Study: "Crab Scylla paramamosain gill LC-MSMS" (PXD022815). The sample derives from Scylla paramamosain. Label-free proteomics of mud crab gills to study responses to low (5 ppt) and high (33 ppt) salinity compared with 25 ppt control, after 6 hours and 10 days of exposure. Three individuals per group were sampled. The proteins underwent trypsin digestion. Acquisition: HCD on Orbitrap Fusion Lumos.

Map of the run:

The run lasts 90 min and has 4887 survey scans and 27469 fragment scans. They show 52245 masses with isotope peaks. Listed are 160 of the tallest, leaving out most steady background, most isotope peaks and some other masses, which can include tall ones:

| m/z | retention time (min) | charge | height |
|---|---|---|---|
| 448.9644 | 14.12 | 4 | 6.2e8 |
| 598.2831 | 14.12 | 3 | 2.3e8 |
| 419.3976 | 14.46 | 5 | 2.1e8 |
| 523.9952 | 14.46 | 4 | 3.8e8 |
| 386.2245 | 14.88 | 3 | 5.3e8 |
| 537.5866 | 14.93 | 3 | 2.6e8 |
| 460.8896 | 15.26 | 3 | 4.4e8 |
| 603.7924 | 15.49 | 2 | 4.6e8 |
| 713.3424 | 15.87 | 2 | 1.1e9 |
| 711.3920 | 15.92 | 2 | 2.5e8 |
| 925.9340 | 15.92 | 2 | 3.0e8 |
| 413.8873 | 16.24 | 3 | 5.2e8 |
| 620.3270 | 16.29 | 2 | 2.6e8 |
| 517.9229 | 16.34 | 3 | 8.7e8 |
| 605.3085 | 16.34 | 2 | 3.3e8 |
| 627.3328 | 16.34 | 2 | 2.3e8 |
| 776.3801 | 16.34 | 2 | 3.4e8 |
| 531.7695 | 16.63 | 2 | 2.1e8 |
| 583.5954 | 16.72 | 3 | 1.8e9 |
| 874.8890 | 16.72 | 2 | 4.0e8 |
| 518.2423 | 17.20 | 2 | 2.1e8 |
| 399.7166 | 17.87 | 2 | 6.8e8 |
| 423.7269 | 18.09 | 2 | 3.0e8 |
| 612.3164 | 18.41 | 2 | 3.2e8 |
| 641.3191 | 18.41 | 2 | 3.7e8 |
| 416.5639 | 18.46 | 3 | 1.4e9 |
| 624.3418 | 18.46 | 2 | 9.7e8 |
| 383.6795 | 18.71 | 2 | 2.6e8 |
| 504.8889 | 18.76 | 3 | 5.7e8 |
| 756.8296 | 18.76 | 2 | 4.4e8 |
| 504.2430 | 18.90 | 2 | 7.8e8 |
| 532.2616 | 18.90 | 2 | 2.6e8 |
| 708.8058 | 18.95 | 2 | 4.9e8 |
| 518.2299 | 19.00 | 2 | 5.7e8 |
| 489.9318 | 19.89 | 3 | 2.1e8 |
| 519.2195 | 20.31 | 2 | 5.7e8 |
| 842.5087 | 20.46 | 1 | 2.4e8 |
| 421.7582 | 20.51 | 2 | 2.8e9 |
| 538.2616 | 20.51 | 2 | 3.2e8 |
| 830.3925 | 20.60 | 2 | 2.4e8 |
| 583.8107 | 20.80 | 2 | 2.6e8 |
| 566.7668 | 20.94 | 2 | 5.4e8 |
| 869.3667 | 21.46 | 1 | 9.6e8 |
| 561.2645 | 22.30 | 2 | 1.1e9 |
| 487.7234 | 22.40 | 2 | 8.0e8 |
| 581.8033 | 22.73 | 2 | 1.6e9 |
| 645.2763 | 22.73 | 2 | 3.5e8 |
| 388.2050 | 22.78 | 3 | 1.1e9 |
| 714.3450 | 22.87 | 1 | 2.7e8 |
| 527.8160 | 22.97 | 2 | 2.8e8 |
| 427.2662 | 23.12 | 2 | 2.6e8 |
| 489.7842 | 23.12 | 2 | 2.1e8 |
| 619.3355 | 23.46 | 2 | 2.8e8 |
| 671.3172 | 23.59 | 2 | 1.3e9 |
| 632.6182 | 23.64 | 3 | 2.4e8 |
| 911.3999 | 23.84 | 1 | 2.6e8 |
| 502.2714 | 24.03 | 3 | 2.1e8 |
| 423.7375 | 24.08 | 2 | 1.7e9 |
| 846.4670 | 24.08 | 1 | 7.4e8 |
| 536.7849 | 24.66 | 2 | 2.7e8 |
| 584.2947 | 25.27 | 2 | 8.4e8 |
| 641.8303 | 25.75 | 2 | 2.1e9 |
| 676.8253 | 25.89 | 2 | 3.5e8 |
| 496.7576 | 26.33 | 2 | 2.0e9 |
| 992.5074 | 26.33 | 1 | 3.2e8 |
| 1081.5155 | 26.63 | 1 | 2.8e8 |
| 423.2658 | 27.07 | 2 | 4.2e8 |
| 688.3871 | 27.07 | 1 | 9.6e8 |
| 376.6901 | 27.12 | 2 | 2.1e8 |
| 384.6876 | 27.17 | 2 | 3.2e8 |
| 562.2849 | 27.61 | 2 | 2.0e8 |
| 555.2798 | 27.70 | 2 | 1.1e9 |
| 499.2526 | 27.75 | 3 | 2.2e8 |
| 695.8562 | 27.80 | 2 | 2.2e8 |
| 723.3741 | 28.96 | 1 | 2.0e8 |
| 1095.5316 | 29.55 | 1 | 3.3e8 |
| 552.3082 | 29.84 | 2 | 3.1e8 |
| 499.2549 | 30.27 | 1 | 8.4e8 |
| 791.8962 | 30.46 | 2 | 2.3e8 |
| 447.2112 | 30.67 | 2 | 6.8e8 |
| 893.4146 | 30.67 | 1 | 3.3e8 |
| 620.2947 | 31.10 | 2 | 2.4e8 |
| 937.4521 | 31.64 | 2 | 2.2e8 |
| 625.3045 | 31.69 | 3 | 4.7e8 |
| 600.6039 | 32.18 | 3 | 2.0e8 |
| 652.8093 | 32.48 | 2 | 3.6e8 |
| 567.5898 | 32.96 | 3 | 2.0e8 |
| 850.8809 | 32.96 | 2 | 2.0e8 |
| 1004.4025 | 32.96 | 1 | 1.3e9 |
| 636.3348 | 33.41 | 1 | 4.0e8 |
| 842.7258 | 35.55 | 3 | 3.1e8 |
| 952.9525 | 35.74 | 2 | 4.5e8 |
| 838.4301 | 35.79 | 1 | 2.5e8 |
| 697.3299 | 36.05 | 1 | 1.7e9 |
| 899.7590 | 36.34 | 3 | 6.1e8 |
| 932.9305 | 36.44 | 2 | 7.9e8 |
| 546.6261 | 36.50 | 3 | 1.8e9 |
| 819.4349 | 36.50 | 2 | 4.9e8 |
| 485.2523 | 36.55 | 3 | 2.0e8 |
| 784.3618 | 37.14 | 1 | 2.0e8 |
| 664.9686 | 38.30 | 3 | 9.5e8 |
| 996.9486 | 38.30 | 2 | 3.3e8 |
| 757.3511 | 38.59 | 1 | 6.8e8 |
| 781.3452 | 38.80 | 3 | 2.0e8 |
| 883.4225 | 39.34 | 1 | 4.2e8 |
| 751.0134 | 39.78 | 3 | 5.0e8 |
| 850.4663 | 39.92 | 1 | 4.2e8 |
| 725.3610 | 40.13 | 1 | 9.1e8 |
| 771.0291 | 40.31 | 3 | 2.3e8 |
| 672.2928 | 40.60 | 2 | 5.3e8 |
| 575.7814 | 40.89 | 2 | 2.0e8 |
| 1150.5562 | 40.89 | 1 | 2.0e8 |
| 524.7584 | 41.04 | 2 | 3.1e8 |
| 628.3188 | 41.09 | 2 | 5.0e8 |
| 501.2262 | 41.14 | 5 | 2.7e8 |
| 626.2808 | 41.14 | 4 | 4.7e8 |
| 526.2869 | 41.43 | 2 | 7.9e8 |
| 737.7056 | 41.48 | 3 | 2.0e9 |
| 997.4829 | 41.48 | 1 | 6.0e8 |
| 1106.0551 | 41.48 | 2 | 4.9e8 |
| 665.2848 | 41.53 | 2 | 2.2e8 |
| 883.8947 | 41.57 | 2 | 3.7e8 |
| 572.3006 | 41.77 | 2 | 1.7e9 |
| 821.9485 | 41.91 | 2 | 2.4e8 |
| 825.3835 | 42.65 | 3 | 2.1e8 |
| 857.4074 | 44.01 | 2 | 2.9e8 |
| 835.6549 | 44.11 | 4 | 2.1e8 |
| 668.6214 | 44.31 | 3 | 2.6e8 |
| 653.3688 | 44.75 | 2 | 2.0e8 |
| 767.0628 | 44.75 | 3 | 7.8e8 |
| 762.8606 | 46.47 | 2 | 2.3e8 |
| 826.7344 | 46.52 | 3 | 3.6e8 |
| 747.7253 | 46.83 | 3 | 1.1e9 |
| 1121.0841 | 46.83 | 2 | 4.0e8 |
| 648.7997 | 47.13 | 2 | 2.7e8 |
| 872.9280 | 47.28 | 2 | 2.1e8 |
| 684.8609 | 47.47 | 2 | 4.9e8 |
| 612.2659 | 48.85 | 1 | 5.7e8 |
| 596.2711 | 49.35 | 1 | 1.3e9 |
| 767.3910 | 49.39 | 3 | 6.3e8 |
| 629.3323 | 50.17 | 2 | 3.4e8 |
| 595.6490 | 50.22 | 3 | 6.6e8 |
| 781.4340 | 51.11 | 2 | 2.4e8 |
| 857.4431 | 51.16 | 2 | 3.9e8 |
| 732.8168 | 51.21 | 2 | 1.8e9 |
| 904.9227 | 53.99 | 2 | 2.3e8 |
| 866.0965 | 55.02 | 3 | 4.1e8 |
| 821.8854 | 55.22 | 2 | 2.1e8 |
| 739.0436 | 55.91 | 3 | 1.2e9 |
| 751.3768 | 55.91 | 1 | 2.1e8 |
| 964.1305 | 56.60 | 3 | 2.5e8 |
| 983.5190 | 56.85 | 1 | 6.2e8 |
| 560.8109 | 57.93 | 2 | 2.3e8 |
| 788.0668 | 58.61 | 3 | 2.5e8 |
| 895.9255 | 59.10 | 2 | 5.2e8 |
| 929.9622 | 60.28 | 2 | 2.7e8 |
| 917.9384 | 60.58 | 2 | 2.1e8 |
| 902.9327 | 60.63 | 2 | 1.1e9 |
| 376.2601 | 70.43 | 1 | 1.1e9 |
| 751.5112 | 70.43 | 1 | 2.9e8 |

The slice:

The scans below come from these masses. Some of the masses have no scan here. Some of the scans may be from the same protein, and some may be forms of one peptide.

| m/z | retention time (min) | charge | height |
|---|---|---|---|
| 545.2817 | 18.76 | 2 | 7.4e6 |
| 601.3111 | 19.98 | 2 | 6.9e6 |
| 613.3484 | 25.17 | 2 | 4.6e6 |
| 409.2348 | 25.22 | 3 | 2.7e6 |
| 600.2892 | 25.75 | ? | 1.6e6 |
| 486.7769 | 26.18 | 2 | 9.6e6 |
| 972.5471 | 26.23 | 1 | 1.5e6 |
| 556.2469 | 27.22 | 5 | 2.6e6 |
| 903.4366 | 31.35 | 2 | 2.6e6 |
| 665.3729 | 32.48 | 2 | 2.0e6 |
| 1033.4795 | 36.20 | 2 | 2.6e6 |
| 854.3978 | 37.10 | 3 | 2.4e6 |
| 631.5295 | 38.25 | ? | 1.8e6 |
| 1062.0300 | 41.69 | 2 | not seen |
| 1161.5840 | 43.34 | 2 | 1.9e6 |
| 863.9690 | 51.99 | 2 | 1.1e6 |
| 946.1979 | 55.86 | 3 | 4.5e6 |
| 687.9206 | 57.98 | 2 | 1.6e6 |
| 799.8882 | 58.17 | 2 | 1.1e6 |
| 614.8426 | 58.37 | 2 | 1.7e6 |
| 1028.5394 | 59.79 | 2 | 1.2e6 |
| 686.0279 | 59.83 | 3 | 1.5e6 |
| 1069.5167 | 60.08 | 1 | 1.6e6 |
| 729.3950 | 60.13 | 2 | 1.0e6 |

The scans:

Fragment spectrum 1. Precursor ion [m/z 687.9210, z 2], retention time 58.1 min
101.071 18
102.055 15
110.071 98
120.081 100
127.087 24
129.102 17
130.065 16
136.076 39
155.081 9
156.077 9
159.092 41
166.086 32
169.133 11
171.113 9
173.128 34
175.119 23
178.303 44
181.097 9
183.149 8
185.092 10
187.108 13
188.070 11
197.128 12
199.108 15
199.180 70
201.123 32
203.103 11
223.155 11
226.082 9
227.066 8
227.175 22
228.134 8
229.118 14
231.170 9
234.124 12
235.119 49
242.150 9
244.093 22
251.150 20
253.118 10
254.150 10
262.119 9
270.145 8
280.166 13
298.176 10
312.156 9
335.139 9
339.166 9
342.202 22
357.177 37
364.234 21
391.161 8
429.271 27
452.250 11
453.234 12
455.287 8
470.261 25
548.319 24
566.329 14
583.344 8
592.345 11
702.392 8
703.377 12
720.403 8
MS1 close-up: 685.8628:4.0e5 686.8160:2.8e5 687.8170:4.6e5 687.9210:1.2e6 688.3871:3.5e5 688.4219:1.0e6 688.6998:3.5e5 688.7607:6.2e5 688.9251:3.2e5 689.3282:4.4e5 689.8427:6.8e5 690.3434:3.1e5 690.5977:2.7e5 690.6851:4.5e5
Proposed peptides:
#1 LLQDILIHPTVL	0.99
From: Laminin subunit gamma-1 (O3P69_006102, A0AAW0U5X4)
Peak identities: 231.170 [y2]; 429.271 [y4]; 566.329 [y5]; 227.175 [b2]; 470.261 [b4]; 583.344 [b5]; 548.319 [y5-H2O]; 452.250 [b4-H2O]; 453.234 [b4-NH3]; 199.180 [a2]; 280.166 [internal PTV-H2O]; 298.176 [internal PTV]; 342.202 [internal DIL]; 357.177 [internal LQD]; 364.234 [internal LIH]; 455.287 [internal DILI]; 101.071 [imm(Q)]; 110.071 [imm(H)]

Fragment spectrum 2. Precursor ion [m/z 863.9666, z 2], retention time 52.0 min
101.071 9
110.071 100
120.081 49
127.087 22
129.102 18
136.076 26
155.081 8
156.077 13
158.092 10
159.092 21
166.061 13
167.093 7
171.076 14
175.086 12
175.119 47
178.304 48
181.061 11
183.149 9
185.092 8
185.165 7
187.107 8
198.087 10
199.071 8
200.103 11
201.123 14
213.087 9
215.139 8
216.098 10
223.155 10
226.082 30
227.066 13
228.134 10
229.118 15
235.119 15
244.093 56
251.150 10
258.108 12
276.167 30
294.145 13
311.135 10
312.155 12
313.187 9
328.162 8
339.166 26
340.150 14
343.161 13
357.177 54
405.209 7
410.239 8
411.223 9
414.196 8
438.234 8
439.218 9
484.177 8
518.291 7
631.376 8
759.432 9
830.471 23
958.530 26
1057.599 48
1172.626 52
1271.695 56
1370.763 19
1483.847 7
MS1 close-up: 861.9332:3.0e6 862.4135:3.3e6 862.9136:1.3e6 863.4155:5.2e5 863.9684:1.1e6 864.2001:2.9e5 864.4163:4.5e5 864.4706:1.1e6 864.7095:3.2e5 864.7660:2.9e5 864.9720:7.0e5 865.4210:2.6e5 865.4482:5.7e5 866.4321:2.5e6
Proposed peptides:
#1 QDLVVDVQAQLIETR	0.99
From: Laminin subunit gamma-1 (O3P69_006102, A0AAW0U5X4)
Peak identities: 175.119 [y1]; 276.167 [y2]; 405.209 [y3]; 518.291 [y4]; 631.376 [y5]; 759.432 [y6]; 830.471 [y7]; 958.530 [y8]; 1057.599 [y9]; 1172.626 [y10]; 1271.695 [y11]; 1370.763 [y12]; 1483.847 [y13]; 244.093 [b2]; 357.177 [b3]; 158.092 [y1-NH3]; 226.082 [b2-H2O]; 227.066 [b2-NH3]; 339.166 [b3-H2O]; 340.150 [b3-NH3]; 438.234 [b4-H2O]; 439.218 [b4-NH3]; 101.071 [a1]; 216.098 [a2]; 200.103 [internal QA]; 201.123 [internal DL-CO]; 228.134 [internal VQ]; 229.118 [internal DL]; 313.187 [internal AQL]; 328.162 [internal QAQ]; 343.161 [internal DVQ]; 414.196 [internal DVQA]

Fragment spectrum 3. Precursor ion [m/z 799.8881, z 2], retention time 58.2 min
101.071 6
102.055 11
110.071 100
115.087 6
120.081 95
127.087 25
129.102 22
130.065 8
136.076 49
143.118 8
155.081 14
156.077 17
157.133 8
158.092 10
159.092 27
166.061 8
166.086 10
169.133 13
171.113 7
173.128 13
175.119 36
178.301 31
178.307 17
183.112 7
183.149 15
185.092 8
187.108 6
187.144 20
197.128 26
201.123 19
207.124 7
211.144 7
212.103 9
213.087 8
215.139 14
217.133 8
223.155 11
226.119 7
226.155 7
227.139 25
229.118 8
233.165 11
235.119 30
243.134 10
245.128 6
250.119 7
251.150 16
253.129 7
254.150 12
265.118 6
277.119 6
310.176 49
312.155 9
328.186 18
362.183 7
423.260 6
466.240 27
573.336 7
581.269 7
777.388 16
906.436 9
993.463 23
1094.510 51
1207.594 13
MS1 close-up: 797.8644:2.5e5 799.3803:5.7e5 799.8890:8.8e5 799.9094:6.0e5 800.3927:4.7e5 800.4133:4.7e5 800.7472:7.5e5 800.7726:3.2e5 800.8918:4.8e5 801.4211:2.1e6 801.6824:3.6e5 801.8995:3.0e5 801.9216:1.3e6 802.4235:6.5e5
Proposed peptides:
#1 (ac)-ALTITSELM(ox)DQYR	0.90
From: Bleomycin hydrolase (O3P69_008929, A0AAW0TP75)
Peak identities: 175.119 [y1]; 466.240 [y3]; 581.269 [y4]; 227.139 [b2]; 328.186 [b3]; 158.092 [y1-NH3]; 777.388 [y6-CH4SO]; 906.436 [y7-CH4SO]; 993.463 [y8-CH4SO]; 1094.510 [y9-CH4SO]; 1207.594 [y10-CH4SO]; 310.176 [b3-H2O]; 423.260 [b4-H2O]; 101.071 [imm(Q)]; 102.055 [imm(E)]; 136.076 [imm(Y)]

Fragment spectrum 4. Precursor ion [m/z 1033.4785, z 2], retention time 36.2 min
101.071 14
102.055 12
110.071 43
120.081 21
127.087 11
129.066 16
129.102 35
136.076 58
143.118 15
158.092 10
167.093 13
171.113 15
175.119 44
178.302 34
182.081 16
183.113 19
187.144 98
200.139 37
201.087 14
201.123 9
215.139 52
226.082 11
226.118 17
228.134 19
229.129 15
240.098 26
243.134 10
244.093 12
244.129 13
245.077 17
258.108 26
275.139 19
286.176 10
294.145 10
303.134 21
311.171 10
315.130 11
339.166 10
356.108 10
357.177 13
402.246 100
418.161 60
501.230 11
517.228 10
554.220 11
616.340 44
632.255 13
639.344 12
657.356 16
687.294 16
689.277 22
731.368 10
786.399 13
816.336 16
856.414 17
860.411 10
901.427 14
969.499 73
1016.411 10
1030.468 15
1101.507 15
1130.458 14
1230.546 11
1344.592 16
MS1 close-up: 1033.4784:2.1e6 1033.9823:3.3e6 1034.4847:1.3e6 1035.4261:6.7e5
Proposed peptides:
#1 TLADKQEDEAENIEQVAY	0.99
From: Laminin subunit gamma-1 (O3P69_006102, A0AAW0U5X4)
Peak identities: 182.081 [y1]; 215.139 [b2]; 286.176 [b3]; 657.356 [b6]; 786.399 [b7]; 901.427 [b8]; 1030.468 [b9]; 1101.507 [b10]; 1230.546 [b11]; 1344.592 [b12]; 639.344 [b6-H2O]; 187.144 [a2]; 315.130 [internal AEN]; 339.166 [internal ENI-H2O]; 357.177 [internal ENI]; 501.230 [internal DKQE]; 101.071 [imm(Q)]; 102.055 [imm(E)]; 136.076 [imm(Y)]

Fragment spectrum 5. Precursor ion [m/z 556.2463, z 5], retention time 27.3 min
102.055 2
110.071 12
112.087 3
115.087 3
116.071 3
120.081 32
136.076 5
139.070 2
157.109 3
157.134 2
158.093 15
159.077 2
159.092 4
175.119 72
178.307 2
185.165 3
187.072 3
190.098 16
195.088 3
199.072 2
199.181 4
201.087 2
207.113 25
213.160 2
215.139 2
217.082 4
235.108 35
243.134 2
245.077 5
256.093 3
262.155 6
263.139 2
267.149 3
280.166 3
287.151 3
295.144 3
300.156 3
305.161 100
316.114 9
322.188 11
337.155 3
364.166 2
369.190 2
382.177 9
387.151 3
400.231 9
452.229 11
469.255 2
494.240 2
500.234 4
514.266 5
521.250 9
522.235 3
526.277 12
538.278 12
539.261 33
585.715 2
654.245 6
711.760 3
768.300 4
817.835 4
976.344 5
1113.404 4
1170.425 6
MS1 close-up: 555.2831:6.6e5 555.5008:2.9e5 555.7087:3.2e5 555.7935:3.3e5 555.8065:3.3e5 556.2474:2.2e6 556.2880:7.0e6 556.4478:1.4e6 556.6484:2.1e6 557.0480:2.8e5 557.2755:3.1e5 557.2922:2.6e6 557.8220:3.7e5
Proposed peptides: no reliable match

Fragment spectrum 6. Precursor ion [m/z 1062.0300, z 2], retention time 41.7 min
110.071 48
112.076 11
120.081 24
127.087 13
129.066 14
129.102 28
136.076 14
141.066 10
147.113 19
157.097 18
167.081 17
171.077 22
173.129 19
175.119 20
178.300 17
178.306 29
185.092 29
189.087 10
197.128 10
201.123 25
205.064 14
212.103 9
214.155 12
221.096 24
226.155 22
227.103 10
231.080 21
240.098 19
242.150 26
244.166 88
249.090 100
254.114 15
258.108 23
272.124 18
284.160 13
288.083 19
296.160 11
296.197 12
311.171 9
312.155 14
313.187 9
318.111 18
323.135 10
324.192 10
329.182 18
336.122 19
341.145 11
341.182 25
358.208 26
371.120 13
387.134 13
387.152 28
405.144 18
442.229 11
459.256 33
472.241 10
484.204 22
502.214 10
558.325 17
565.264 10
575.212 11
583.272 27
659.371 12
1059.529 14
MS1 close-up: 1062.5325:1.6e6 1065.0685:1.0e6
Proposed peptides:
#1 M(ox)TSSTSIQIVGDDLTVTNPK	0.90
From: Enolase (O3P69_015261, A0AAW0T5Y7)
Peak identities: 147.113 [y1]; 244.166 [y2]; 358.208 [y3]; 459.256 [y4]; 558.325 [y5]; 659.371 [y6]; 1059.529 [y10]; 249.090 [b2]; 336.122 [b3]; 129.102 [y1-H2O]; 226.155 [y2-H2O]; 341.182 [y3-NH3]; 442.229 [y4-NH3]; 185.092 [b2-CH4SO]; 231.080 [b2-H2O]; 272.124 [b3-CH4SO]; 318.111 [b3-H2O]; 405.144 [b4-H2O]; 221.096 [a2]; 288.083 [internal GDD]; 311.171 [internal SIQ-H2O]; 329.182 [internal SIQ]; 387.152 [internal VGDD]

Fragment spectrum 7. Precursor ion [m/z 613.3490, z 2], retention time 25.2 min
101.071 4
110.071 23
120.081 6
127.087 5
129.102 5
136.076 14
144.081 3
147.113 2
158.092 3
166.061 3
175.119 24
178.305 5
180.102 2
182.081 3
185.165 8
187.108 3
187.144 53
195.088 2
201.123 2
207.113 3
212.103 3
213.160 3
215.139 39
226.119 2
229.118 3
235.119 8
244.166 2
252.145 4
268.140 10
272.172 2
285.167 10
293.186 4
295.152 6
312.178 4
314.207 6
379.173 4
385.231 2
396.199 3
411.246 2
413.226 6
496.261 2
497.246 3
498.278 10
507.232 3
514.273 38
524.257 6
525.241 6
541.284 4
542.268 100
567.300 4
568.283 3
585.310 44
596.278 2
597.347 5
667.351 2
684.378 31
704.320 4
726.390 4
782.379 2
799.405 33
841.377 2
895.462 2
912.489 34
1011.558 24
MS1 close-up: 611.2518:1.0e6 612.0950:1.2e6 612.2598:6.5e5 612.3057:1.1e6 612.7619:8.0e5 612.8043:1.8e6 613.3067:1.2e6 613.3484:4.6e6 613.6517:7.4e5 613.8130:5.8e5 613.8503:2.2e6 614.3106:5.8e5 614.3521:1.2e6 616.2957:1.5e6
Proposed peptides:
#1 TLVLDSVSVHR	0.99
From: Laminin subunit gamma-1 (O3P69_006102, A0AAW0U5X4)
Peak identities: 175.119 [y1]; 312.178 [y2]; 411.246 [y3]; 498.278 [y4]; 597.347 [y5]; 684.378 [y6]; 799.405 [y7]; 912.489 [y8]; 1011.558 [y9]; 215.139 [b2]; 314.207 [b3]; 158.092 [y1-NH3]; 295.152 [y2-NH3]; 667.351 [y6-NH3]; 782.379 [y7-NH3]; 895.462 [y8-NH3]; 187.144 [a2]; 185.165 [internal LV-CO]; 187.108 [internal SV]; 201.123 [internal LD-CO]; 213.160 [internal LV]; 229.118 [internal LD]; 110.071 [imm(H)]

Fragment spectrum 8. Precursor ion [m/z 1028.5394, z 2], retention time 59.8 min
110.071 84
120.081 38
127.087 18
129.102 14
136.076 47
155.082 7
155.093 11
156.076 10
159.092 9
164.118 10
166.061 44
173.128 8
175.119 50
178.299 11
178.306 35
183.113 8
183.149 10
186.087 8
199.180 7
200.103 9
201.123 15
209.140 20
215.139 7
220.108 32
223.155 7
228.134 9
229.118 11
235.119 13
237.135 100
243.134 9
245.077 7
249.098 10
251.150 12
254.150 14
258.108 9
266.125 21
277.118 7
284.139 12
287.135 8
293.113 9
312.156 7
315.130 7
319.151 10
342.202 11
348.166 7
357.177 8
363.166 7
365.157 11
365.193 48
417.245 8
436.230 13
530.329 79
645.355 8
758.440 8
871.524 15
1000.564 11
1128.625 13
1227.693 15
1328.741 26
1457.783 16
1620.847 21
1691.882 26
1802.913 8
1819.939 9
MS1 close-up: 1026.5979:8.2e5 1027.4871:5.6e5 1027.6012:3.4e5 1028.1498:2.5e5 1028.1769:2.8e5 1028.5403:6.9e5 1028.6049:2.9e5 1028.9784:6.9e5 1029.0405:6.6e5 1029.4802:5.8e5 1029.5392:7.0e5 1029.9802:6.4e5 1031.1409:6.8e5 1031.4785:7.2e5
Proposed peptides:
#1 VHQAYETVQEILDLLER	0.99
From: Laminin subunit gamma-1 (O3P69_006102, A0AAW0U5X4)
Peak identities: 175.119 [y1]; 417.245 [y3]; 530.329 [y4]; 645.355 [y5]; 758.440 [y6]; 871.524 [y7]; 1000.564 [y8]; 1128.625 [y9]; 1227.693 [y10]; 1328.741 [y11]; 1457.783 [y12]; 1620.847 [y13]; 1691.882 [y14]; 1819.939 [y15]; 237.135 [b2]; 365.193 [b3]; 436.230 [b4]; 287.135 [y2-NH3]; 1802.913 [y15-NH3]; 348.166 [b3-NH3]; 209.140 [a2]; 173.128 [internal TV-CO]; 183.113 [internal TV-H2O]; 200.103 [internal QA]; 201.123 [internal TV]; 215.139 [internal EI-CO]; 228.134 [internal VQ]; 229.118 [internal LD]; 243.134 [internal EI]; 258.108 [internal QE]; 266.125 [internal HQ]; 293.113 [internal YE]; 342.202 [internal ILD]; 357.177 [internal VQE]; 363.166 [internal QAY]; 110.071 [imm(H)]; 136.076 [imm(Y)]

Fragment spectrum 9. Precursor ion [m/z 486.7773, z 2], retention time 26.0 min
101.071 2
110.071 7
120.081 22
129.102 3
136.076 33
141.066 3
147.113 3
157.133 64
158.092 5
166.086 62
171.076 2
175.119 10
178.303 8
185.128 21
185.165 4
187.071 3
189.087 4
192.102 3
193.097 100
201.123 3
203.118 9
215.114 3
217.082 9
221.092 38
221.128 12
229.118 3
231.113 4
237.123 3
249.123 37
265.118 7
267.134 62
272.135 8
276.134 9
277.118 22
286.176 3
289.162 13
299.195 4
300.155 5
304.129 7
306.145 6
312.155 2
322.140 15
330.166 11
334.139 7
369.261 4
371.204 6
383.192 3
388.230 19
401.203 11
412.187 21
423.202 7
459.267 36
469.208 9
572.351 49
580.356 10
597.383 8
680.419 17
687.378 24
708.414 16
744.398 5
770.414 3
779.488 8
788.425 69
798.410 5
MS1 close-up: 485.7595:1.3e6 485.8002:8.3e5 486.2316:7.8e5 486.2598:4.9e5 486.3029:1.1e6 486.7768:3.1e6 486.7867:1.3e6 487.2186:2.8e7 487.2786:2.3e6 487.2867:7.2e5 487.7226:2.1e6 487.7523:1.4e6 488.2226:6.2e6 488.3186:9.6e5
Proposed peptides:
#1 AITDLAVGGR	0.99
From: Laminin subunit gamma-1 (O3P69_006102, A0AAW0U5X4)
Peak identities: 175.119 [y1]; 289.162 [y3]; 388.230 [y4]; 459.267 [y5]; 572.351 [y6]; 687.378 [y7]; 788.425 [y8]; 185.128 [b2]; 286.176 [b3]; 401.203 [b4]; 158.092 [y1-NH3]; 215.114 [y2-NH3]; 272.135 [y3-NH3]; 371.204 [y4-NH3]; 770.414 [y8-H2O]; 383.192 [b4-H2O]; 157.133 [a2]; 300.155 [internal DLA]; 312.155 [internal ITD-H2O]; 330.166 [internal ITD]

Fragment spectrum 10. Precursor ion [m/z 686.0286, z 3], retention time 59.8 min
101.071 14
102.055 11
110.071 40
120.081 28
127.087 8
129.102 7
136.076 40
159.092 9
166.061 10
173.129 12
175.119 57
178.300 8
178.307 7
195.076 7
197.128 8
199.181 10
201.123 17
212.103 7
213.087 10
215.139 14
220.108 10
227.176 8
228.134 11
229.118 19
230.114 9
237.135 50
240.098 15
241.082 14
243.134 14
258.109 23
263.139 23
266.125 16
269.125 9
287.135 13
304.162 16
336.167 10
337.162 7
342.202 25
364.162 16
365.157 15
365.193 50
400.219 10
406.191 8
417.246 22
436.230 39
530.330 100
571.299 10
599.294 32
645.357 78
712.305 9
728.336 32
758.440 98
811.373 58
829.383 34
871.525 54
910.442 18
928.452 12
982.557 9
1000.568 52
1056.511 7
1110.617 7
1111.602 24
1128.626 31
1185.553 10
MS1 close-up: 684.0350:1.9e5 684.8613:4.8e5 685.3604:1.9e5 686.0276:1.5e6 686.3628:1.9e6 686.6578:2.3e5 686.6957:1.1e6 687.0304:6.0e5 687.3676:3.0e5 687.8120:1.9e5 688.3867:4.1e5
The same neutral mass as scan 8, in a different charge state and at about the same time. Recurring here: scan 8's y1, y3, y4, y5, y6, y7, y8 and y9.
Proposed peptides:
#1 VHQAYETVQEILDLLER	0.99
From: Laminin subunit gamma-1 (O3P69_006102, A0AAW0U5X4)
Peak identities: 175.119 [y1]; 304.162 [y2]; 417.246 [y3]; 530.330 [y4]; 645.357 [y5]; 758.440 [y6]; 871.525 [y7]; 1000.568 [y8]; 1128.626 [y9]; 237.135 [b2]; 365.193 [b3]; 436.230 [b4]; 599.294 [b5]; 728.336 [b6]; 829.383 [b7]; 928.452 [b8]; 1056.511 [b9]; 1185.553 [b10]; 287.135 [y2-NH3]; 400.219 [y3-NH3]; 982.557 [y8-H2O]; 1110.617 [y9-H2O]; 1111.602 [y9-NH3]; 811.373 [b7-H2O]; 406.191 [b7-H2O++]; 910.442 [b8-H2O]; 571.299 [a5]; 173.129 [internal TV-CO]; 199.181 [internal IL-CO]; 201.123 [internal TV]; 215.139 [internal EI-CO]; 227.176 [internal IL]; 228.134 [internal VQ]; 229.118 [internal LD]; 230.114 [internal QE-CO]; 240.098 [internal QE-H2O]; 243.134 [internal EI]; 258.109 [internal QE]; 266.125 [internal HQ]; 337.162 [internal HQA]; 342.202 [internal ILD]; 101.071 [imm(Q)]; 102.055 [imm(E)]; 110.071 [imm(H)]; 136.076 [imm(Y)]

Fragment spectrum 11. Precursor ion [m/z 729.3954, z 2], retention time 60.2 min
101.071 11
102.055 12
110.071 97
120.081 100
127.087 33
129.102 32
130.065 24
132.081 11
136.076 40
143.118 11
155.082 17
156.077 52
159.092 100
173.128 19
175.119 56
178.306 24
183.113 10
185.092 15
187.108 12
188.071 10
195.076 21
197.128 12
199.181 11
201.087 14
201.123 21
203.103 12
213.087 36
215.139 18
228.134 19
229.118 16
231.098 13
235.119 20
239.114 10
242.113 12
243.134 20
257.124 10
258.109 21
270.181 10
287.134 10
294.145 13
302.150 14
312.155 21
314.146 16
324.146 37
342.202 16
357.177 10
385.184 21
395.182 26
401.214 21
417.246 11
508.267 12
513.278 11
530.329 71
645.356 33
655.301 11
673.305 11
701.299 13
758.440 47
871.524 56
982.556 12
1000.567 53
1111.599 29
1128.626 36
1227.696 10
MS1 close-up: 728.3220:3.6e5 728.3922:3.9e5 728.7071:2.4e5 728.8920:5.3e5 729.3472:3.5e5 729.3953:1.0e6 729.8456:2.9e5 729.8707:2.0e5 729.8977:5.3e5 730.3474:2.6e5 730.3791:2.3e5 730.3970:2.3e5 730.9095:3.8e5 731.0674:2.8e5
Against scan 10, this peptide measures about 598.29 Da lighter. Recurring here: that scan's y1, y3, y4, y5, y6, y7, y8 and y9. Shifted by that mass: that scan's b7 to 231.098 (b2 here).
Proposed peptides:
#1 ETVQEILDLLER	0.99
From: Laminin subunit gamma-1 (O3P69_006102, A0AAW0U5X4)
Peak identities: 175.119 [y1]; 417.246 [y3]; 530.329 [y4]; 645.356 [y5]; 758.440 [y6]; 871.524 [y7]; 1000.567 [y8]; 1128.626 [y9]; 1227.696 [y10]; 231.098 [b2]; 287.134 [y2-NH3]; 982.556 [y8-H2O]; 1111.599 [y9-NH3]; 213.087 [b2-H2O]; 312.155 [b3-H2O]; 102.055 [a1]; 203.103 [a2]; 342.202 [internal ILD]; 357.177 [internal VQE]; 101.071 [imm(Q)]

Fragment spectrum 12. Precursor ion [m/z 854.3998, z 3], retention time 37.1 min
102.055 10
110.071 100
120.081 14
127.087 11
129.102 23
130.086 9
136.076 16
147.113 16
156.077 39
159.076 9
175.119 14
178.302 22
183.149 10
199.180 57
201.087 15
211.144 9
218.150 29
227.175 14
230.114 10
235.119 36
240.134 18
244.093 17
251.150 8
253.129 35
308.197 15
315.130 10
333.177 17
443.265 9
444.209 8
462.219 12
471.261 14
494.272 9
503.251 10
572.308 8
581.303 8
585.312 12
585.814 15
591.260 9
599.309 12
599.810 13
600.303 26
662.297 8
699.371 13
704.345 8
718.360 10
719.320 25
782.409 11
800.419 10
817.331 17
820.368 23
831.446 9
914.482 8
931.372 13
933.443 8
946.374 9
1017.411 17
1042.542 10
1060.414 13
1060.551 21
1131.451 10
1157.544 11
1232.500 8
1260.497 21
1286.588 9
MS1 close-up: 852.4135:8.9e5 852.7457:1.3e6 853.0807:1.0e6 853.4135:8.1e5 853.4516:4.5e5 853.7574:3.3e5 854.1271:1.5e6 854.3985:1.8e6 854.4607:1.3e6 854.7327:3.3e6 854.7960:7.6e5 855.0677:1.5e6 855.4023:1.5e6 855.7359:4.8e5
Proposed peptides:
#1 LINEAEDRTDEAEAALTGAEEDAK	0.99
From: Laminin subunit gamma-1 (O3P69_006102, A0AAW0U5X4)
Peak identities: 147.113 [y1]; 218.150 [y2]; 333.177 [y3]; 462.219 [y4]; 591.260 [y5]; 662.297 [y6]; 719.320 [y7]; 820.368 [y8]; 227.175 [b2]; 1157.544 [b10]; 1286.588 [b11]; 129.102 [y1-H2O]; 130.086 [y1-NH3]; 444.209 [y4-H2O]; 199.180 [a2]; 230.114 [internal TGA]; 315.130 [internal NEA]; 102.055 [imm(E)]

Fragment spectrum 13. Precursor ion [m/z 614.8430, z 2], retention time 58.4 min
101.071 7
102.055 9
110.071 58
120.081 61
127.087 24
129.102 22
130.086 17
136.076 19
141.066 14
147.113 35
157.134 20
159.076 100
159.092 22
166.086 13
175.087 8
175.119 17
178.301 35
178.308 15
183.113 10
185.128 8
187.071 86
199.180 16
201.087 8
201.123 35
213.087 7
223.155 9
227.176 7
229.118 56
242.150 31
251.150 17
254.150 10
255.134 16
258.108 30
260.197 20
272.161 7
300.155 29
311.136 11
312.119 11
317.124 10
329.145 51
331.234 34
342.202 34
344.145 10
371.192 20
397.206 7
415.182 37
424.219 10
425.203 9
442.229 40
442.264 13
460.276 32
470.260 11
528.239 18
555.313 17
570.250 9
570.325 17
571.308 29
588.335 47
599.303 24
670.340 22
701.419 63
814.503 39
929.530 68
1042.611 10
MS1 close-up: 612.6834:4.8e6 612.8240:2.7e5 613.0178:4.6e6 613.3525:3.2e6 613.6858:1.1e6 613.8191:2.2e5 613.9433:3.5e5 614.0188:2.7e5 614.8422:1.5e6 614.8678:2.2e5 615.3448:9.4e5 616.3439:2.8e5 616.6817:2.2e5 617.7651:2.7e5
Proposed peptides:
#1 DALDLIQEAIK	0.99
From: Enolase (O3P69_015261, A0AAW0T5Y7)
Peak identities: 147.113 [y1]; 260.197 [y2]; 331.234 [y3]; 460.276 [y4]; 588.335 [y5]; 701.419 [y6]; 814.503 [y7]; 929.530 [y8]; 1042.611 [y9]; 187.071 [b2]; 300.155 [b3]; 415.182 [b4]; 129.102 [y1-H2O]; 130.086 [y1-NH3]; 442.264 [y4-H2O]; 570.325 [y5-H2O]; 571.308 [y5-NH3]; 159.076 [a2]; 272.161 [a3]; 157.134 [internal AL-CO]; 185.128 [internal AL]; 199.180 [internal LI-CO]; 201.087 [internal EA]; 201.123 [internal LD-CO]; 227.176 [internal LI]; 229.118 [internal LD]; 242.150 [internal IQ]; 258.108 [internal QE]; 311.136 [internal QEA-H2O]; 329.145 [internal QEA]; 342.202 [internal LDL]; 371.192 [internal IQE]; 442.229 [internal IQEA]; 470.260 [internal DLIQ]; 101.071 [imm(Q)]; 102.055 [imm(E)]

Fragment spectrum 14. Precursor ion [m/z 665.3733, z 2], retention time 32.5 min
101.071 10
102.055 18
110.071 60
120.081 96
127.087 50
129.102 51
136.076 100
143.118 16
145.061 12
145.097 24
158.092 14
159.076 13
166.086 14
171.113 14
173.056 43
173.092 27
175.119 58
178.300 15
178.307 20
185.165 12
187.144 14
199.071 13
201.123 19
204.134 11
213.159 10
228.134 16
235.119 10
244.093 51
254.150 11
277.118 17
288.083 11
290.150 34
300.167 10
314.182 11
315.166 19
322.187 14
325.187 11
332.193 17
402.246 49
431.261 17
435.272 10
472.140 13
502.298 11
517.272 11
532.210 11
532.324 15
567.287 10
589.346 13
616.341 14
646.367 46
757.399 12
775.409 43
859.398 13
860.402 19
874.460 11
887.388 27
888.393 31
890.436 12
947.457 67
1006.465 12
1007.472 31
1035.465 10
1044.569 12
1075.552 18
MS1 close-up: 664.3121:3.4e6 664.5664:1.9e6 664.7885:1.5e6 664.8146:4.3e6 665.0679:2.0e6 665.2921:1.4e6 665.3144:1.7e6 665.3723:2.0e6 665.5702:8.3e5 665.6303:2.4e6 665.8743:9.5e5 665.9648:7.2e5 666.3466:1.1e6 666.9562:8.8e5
Proposed peptides:
#1 TAIGLGSDLAVQGK	0.90
From: Laminin subunit gamma-1 (O3P69_006102, A0AAW0U5X4)
Peak identities: 204.134 [y2]; 332.193 [y3]; 431.261 [y4]; 502.298 [y5]; 874.460 [y9]; 1044.569 [y11]; 173.092 [b2]; 129.102 [y1-H2O]; 314.182 [y3-H2O]; 315.166 [y3-NH3]; 325.187 [b4-H2O]; 145.097 [a2]; 101.071 [imm(Q)]

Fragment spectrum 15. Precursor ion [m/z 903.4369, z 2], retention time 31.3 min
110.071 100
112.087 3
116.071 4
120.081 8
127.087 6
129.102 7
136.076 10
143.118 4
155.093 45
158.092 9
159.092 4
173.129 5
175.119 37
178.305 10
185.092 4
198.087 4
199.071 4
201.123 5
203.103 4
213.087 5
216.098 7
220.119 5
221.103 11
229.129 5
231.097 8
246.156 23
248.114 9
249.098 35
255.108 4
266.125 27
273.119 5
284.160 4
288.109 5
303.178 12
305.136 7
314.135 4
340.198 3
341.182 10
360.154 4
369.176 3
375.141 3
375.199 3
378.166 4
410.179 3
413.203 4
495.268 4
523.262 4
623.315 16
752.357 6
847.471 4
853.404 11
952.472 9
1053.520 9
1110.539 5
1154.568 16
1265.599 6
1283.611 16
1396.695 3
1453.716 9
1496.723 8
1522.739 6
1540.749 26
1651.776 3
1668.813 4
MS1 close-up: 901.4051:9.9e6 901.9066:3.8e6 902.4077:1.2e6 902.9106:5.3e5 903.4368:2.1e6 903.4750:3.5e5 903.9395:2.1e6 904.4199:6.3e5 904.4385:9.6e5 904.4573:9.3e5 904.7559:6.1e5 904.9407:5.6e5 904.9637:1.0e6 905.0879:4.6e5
Proposed peptides:
#1 HQSGIETTVTEFTEAR	0.99
From: Laminin subunit gamma-1 (O3P69_006102, A0AAW0U5X4)
Peak identities: 175.119 [y1]; 246.156 [y2]; 375.199 [y3]; 623.315 [y5]; 752.357 [y6]; 853.404 [y7]; 952.472 [y8]; 1053.520 [y9]; 1154.568 [y10]; 1283.611 [y11]; 1396.695 [y12]; 1453.716 [y13]; 1540.749 [y14]; 1668.813 [y15]; 266.125 [b2]; 410.179 [b4]; 523.262 [b5]; 158.092 [y1-NH3]; 229.129 [y2-NH3]; 1265.599 [y11-H2O]; 1522.739 [y14-H2O]; 1651.776 [y15-NH3]; 248.114 [b2-H2O]; 249.098 [b2-NH3]; 495.268 [a5]; 173.129 [internal TV-CO]; 185.092 [internal TT-H2O]; 198.087 [internal QS-H2O]; 201.123 [internal TV]; 203.103 [internal TT]; 213.087 [internal ET-H2O]; 216.098 [internal QS]; 231.097 [internal ET]; 255.108 [internal QSG-H2O]; 273.119 [internal QSG]; 360.154 [internal TEF-H2O]; 378.166 [internal TEF]; 110.071 [imm(H)]; 112.087 [imm(R-NH3)]; 120.081 [imm(F)]

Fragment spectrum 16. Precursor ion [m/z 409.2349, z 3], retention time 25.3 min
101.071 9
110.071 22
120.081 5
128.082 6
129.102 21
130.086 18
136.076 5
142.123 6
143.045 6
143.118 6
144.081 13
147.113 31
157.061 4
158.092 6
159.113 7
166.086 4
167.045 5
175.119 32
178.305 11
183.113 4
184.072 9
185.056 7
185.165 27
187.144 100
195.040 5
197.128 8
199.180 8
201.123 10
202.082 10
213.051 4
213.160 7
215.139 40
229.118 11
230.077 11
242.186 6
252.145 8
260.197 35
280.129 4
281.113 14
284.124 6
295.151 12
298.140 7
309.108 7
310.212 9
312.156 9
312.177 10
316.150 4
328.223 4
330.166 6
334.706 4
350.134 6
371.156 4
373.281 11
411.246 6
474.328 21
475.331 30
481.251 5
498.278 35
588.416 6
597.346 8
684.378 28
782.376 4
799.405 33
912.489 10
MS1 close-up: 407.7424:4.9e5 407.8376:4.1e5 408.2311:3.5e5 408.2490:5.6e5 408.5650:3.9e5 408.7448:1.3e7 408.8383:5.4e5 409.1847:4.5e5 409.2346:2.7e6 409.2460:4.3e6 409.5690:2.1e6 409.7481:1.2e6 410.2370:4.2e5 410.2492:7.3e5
Same neutral mass as scan 7, at another charge and at about the same time. The peaks in common include that scan's y1, y2, y3, y4, y5, y6, y7 and y8.
Proposed peptides:
#1 TLVLDSVSVHR	0.99
From: Laminin subunit gamma-1 (O3P69_006102, A0AAW0U5X4)
Peak identities: 175.119 [y1]; 312.177 [y2]; 411.246 [y3]; 498.278 [y4]; 597.346 [y5]; 684.378 [y6]; 799.405 [y7]; 912.489 [y8]; 215.139 [b2]; 158.092 [y1-NH3]; 295.151 [y2-NH3]; 481.251 [y4-NH3]; 782.376 [y7-NH3]; 197.128 [b2-H2O]; 187.144 [a2]; 185.165 [internal LV-CO]; 201.123 [internal LD-CO]; 213.160 [internal LV]; 229.118 [internal LD]; 298.140 [internal LDS-H2O]; 316.150 [internal LDS]; 110.071 [imm(H)]

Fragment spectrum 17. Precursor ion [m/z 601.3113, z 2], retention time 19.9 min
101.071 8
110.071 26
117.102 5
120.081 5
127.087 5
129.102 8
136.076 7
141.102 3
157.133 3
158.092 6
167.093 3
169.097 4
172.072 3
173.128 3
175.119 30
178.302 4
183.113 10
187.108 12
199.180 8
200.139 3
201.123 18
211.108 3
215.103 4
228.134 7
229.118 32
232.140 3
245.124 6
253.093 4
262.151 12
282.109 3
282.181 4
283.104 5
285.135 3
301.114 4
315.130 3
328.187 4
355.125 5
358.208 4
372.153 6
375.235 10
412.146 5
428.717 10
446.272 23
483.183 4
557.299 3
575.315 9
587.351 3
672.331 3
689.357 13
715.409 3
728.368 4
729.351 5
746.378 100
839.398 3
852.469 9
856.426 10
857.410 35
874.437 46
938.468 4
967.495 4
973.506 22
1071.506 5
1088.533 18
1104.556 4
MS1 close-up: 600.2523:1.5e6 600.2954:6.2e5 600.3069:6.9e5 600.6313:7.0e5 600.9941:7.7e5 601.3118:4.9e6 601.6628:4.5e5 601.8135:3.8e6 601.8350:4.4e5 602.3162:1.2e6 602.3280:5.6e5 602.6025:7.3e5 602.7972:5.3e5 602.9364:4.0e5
Proposed peptides:
#1 LDVQGNEALSR	0.99
From: Laminin subunit gamma-1 (O3P69_006102, A0AAW0U5X4)
Peak identities: 175.119 [y1]; 262.151 [y2]; 375.235 [y3]; 446.272 [y4]; 575.315 [y5]; 689.357 [y6]; 746.378 [y7]; 874.437 [y8]; 973.506 [y9]; 1088.533 [y10]; 229.118 [b2]; 328.187 [b3]; 158.092 [y1-NH3]; 245.124 [y2-NH3]; 358.208 [y3-NH3]; 557.299 [y5-H2O]; 672.331 [y6-NH3]; 728.368 [y7-H2O]; 729.351 [y7-NH3]; 856.426 [y8-H2O]; 857.410 [y8-NH3]; 428.717 [y8-H2O++]; 1071.506 [y10-NH3]; 211.108 [b2-H2O]; 201.123 [a2]; 172.072 [internal GN]; 187.108 [internal DV-CO]; 200.139 [internal VQ-CO]; 215.103 [internal DV]; 228.134 [internal VQ]; 283.104 [internal GNE-H2O]; 301.114 [internal GNE]; 315.130 [internal NEA]; 372.153 [internal GNEA]; 101.071 [imm(Q)]

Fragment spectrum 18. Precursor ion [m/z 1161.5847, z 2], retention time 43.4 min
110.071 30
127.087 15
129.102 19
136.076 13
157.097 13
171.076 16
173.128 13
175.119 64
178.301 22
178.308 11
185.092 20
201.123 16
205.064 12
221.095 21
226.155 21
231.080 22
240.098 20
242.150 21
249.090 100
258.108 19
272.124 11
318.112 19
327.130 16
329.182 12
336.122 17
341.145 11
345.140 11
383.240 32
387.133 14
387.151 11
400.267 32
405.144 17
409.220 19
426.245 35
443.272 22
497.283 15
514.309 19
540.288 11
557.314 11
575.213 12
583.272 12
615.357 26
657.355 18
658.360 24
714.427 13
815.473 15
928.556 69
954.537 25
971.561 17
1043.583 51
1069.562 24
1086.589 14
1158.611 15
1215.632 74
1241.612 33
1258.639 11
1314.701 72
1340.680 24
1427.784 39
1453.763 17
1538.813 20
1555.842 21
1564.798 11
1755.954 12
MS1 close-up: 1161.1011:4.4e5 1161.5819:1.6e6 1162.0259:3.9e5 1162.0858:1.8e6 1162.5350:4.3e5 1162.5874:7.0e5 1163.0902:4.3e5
Proposed peptides: no peptide assigned

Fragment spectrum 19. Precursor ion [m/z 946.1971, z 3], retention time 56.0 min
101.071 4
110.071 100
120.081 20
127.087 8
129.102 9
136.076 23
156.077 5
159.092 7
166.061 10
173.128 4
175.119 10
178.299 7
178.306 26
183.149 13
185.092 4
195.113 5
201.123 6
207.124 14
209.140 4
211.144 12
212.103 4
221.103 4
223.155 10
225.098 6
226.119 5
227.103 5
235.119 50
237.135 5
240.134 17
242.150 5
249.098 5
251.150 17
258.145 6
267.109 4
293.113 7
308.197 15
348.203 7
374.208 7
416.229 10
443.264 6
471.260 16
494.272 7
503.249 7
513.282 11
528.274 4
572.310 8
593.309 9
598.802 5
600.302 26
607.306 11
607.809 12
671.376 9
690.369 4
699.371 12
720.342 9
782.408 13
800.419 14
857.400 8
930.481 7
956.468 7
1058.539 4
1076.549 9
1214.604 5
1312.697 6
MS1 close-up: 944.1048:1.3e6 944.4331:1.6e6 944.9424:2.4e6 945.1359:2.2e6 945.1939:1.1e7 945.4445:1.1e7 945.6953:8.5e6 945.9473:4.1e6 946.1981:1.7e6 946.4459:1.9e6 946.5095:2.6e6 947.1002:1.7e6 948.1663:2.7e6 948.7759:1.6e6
Proposed peptides:
#1 LTVVFAPRVELRLGAN(deam)LGEQPITEGR	0.25
#2 LTVVFAPRVELRLGANLGEQPITEGR picked at isotope +1	0.25
#3 anything else	0.50
From: Nephrin (O3P69_008556, A0AAW0SM87), if the peptide is right
Peak identities for the first candidate: 175.119 [y1]; 800.419 [y7]; 1214.604 [y11]; 607.809 [y11++]; 782.408 [y7-H2O]; 598.802 [y11-H2O++]; 101.071 [imm(Q)]; 120.081 [imm(F)]

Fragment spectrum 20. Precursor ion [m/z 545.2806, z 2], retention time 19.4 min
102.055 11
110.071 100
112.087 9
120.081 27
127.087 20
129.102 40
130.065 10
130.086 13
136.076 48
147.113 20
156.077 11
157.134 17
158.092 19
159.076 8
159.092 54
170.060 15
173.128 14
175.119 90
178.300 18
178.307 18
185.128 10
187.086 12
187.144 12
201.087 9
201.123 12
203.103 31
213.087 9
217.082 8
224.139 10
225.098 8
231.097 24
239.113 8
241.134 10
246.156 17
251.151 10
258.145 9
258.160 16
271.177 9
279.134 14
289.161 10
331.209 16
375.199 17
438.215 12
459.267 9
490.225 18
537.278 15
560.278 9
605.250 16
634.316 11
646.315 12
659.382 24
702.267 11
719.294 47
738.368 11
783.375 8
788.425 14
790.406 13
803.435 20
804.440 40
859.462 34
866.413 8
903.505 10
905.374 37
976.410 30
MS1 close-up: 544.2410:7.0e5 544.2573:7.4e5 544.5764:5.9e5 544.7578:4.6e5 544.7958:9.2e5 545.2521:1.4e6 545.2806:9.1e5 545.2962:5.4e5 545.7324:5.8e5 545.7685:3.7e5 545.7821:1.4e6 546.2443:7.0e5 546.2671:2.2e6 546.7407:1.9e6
Proposed peptides:
#1 TEAESLIGNR	0.99
From: Laminin subunit gamma-1 (O3P69_006102, A0AAW0U5X4)
Peak identities: 175.119 [y1]; 289.161 [y2]; 459.267 [y4]; 659.382 [y6]; 788.425 [y7]; 859.462 [y8]; 231.097 [b2]; 158.092 [y1-NH3]; 213.087 [b2-H2O]; 203.103 [a2]; 102.055 [imm(E)]; 112.087 [imm(R-NH3)]

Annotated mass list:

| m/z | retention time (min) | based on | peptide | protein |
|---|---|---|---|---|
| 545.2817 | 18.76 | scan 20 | TEAESLIGNR | Laminin subunit gamma-1 (A0AAW0U5X4) |
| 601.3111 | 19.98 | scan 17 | LDVQGNEALSR | Laminin subunit gamma-1 (A0AAW0U5X4) |
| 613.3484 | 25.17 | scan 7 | TLVLDSVSVHR | Laminin subunit gamma-1 (A0AAW0U5X4) |
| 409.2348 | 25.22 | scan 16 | TLVLDSVSVHR | Laminin subunit gamma-1 (A0AAW0U5X4) |
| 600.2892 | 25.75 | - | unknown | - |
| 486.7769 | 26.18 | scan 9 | AITDLAVGGR | Laminin subunit gamma-1 (A0AAW0U5X4) |
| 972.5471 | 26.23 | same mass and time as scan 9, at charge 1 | AITDLAVGGR | Laminin subunit gamma-1 (A0AAW0U5X4) |
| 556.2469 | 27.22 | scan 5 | unknown | - |
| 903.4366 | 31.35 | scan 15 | HQSGIETTVTEFTEAR | Laminin subunit gamma-1 (A0AAW0U5X4) |
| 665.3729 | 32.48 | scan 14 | TAIGLGSDLAVQGK | Laminin subunit gamma-1 (A0AAW0U5X4) |
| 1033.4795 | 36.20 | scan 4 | TLADKQEDEAENIEQVAY | Laminin subunit gamma-1 (A0AAW0U5X4) |
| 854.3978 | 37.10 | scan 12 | LINEAEDRTDEAEAALTGAEEDAK | Laminin subunit gamma-1 (A0AAW0U5X4) |
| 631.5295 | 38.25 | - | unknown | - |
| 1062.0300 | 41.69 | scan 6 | M(ox)TSSTSIQIVGDDLTVTNPK | Enolase (A0AAW0T5Y7) |
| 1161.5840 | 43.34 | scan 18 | unknown | - |
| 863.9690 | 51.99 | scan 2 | QDLVVDVQAQLIETR | Laminin subunit gamma-1 (A0AAW0U5X4) |
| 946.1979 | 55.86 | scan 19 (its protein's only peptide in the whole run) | LTVVFAPRVELRLGAN(deam)LGEQPITEGR (only a guess) | Nephrin (A0AAW0SM87), if the peptide is right (rests on one peptide) |
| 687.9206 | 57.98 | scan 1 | LLQDILIHPTVL | Laminin subunit gamma-1 (A0AAW0U5X4) |
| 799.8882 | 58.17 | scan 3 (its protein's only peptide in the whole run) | (ac)-ALTITSELM(ox)DQYR | Bleomycin hydrolase (A0AAW0TP75) (rests on one peptide) |
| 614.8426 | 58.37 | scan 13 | DALDLIQEAIK | Enolase (A0AAW0T5Y7) |
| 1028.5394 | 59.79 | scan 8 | VHQAYETVQEILDLLER | Laminin subunit gamma-1 (A0AAW0U5X4) |
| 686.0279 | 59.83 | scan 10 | VHQAYETVQEILDLLER | Laminin subunit gamma-1 (A0AAW0U5X4) |
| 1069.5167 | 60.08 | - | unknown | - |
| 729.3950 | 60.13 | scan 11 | ETVQEILDLLER | Laminin subunit gamma-1 (A0AAW0U5X4) |

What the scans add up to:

- Scans 1, 2, 4, 7, 8, 9, 10, 11, 12, 14, 15, 16, 17 and 20: 12 peptides of Laminin subunit gamma-1 (O3P69_006102, A0AAW0U5X4). These scans cover residues 297-306, 1070-1080, 1089-1100, 1158-1171, 1195-1205, 1229-1246, 1344-1368, 1443-1466, 1556-1572 and 1596-1611 of its 1654 residues.
- Scans 6 and 13: 2 peptides of Enolase (O3P69_015261, A0AAW0T5Y7). These scans cover residues 222-232 and 309-328 of its 486 residues.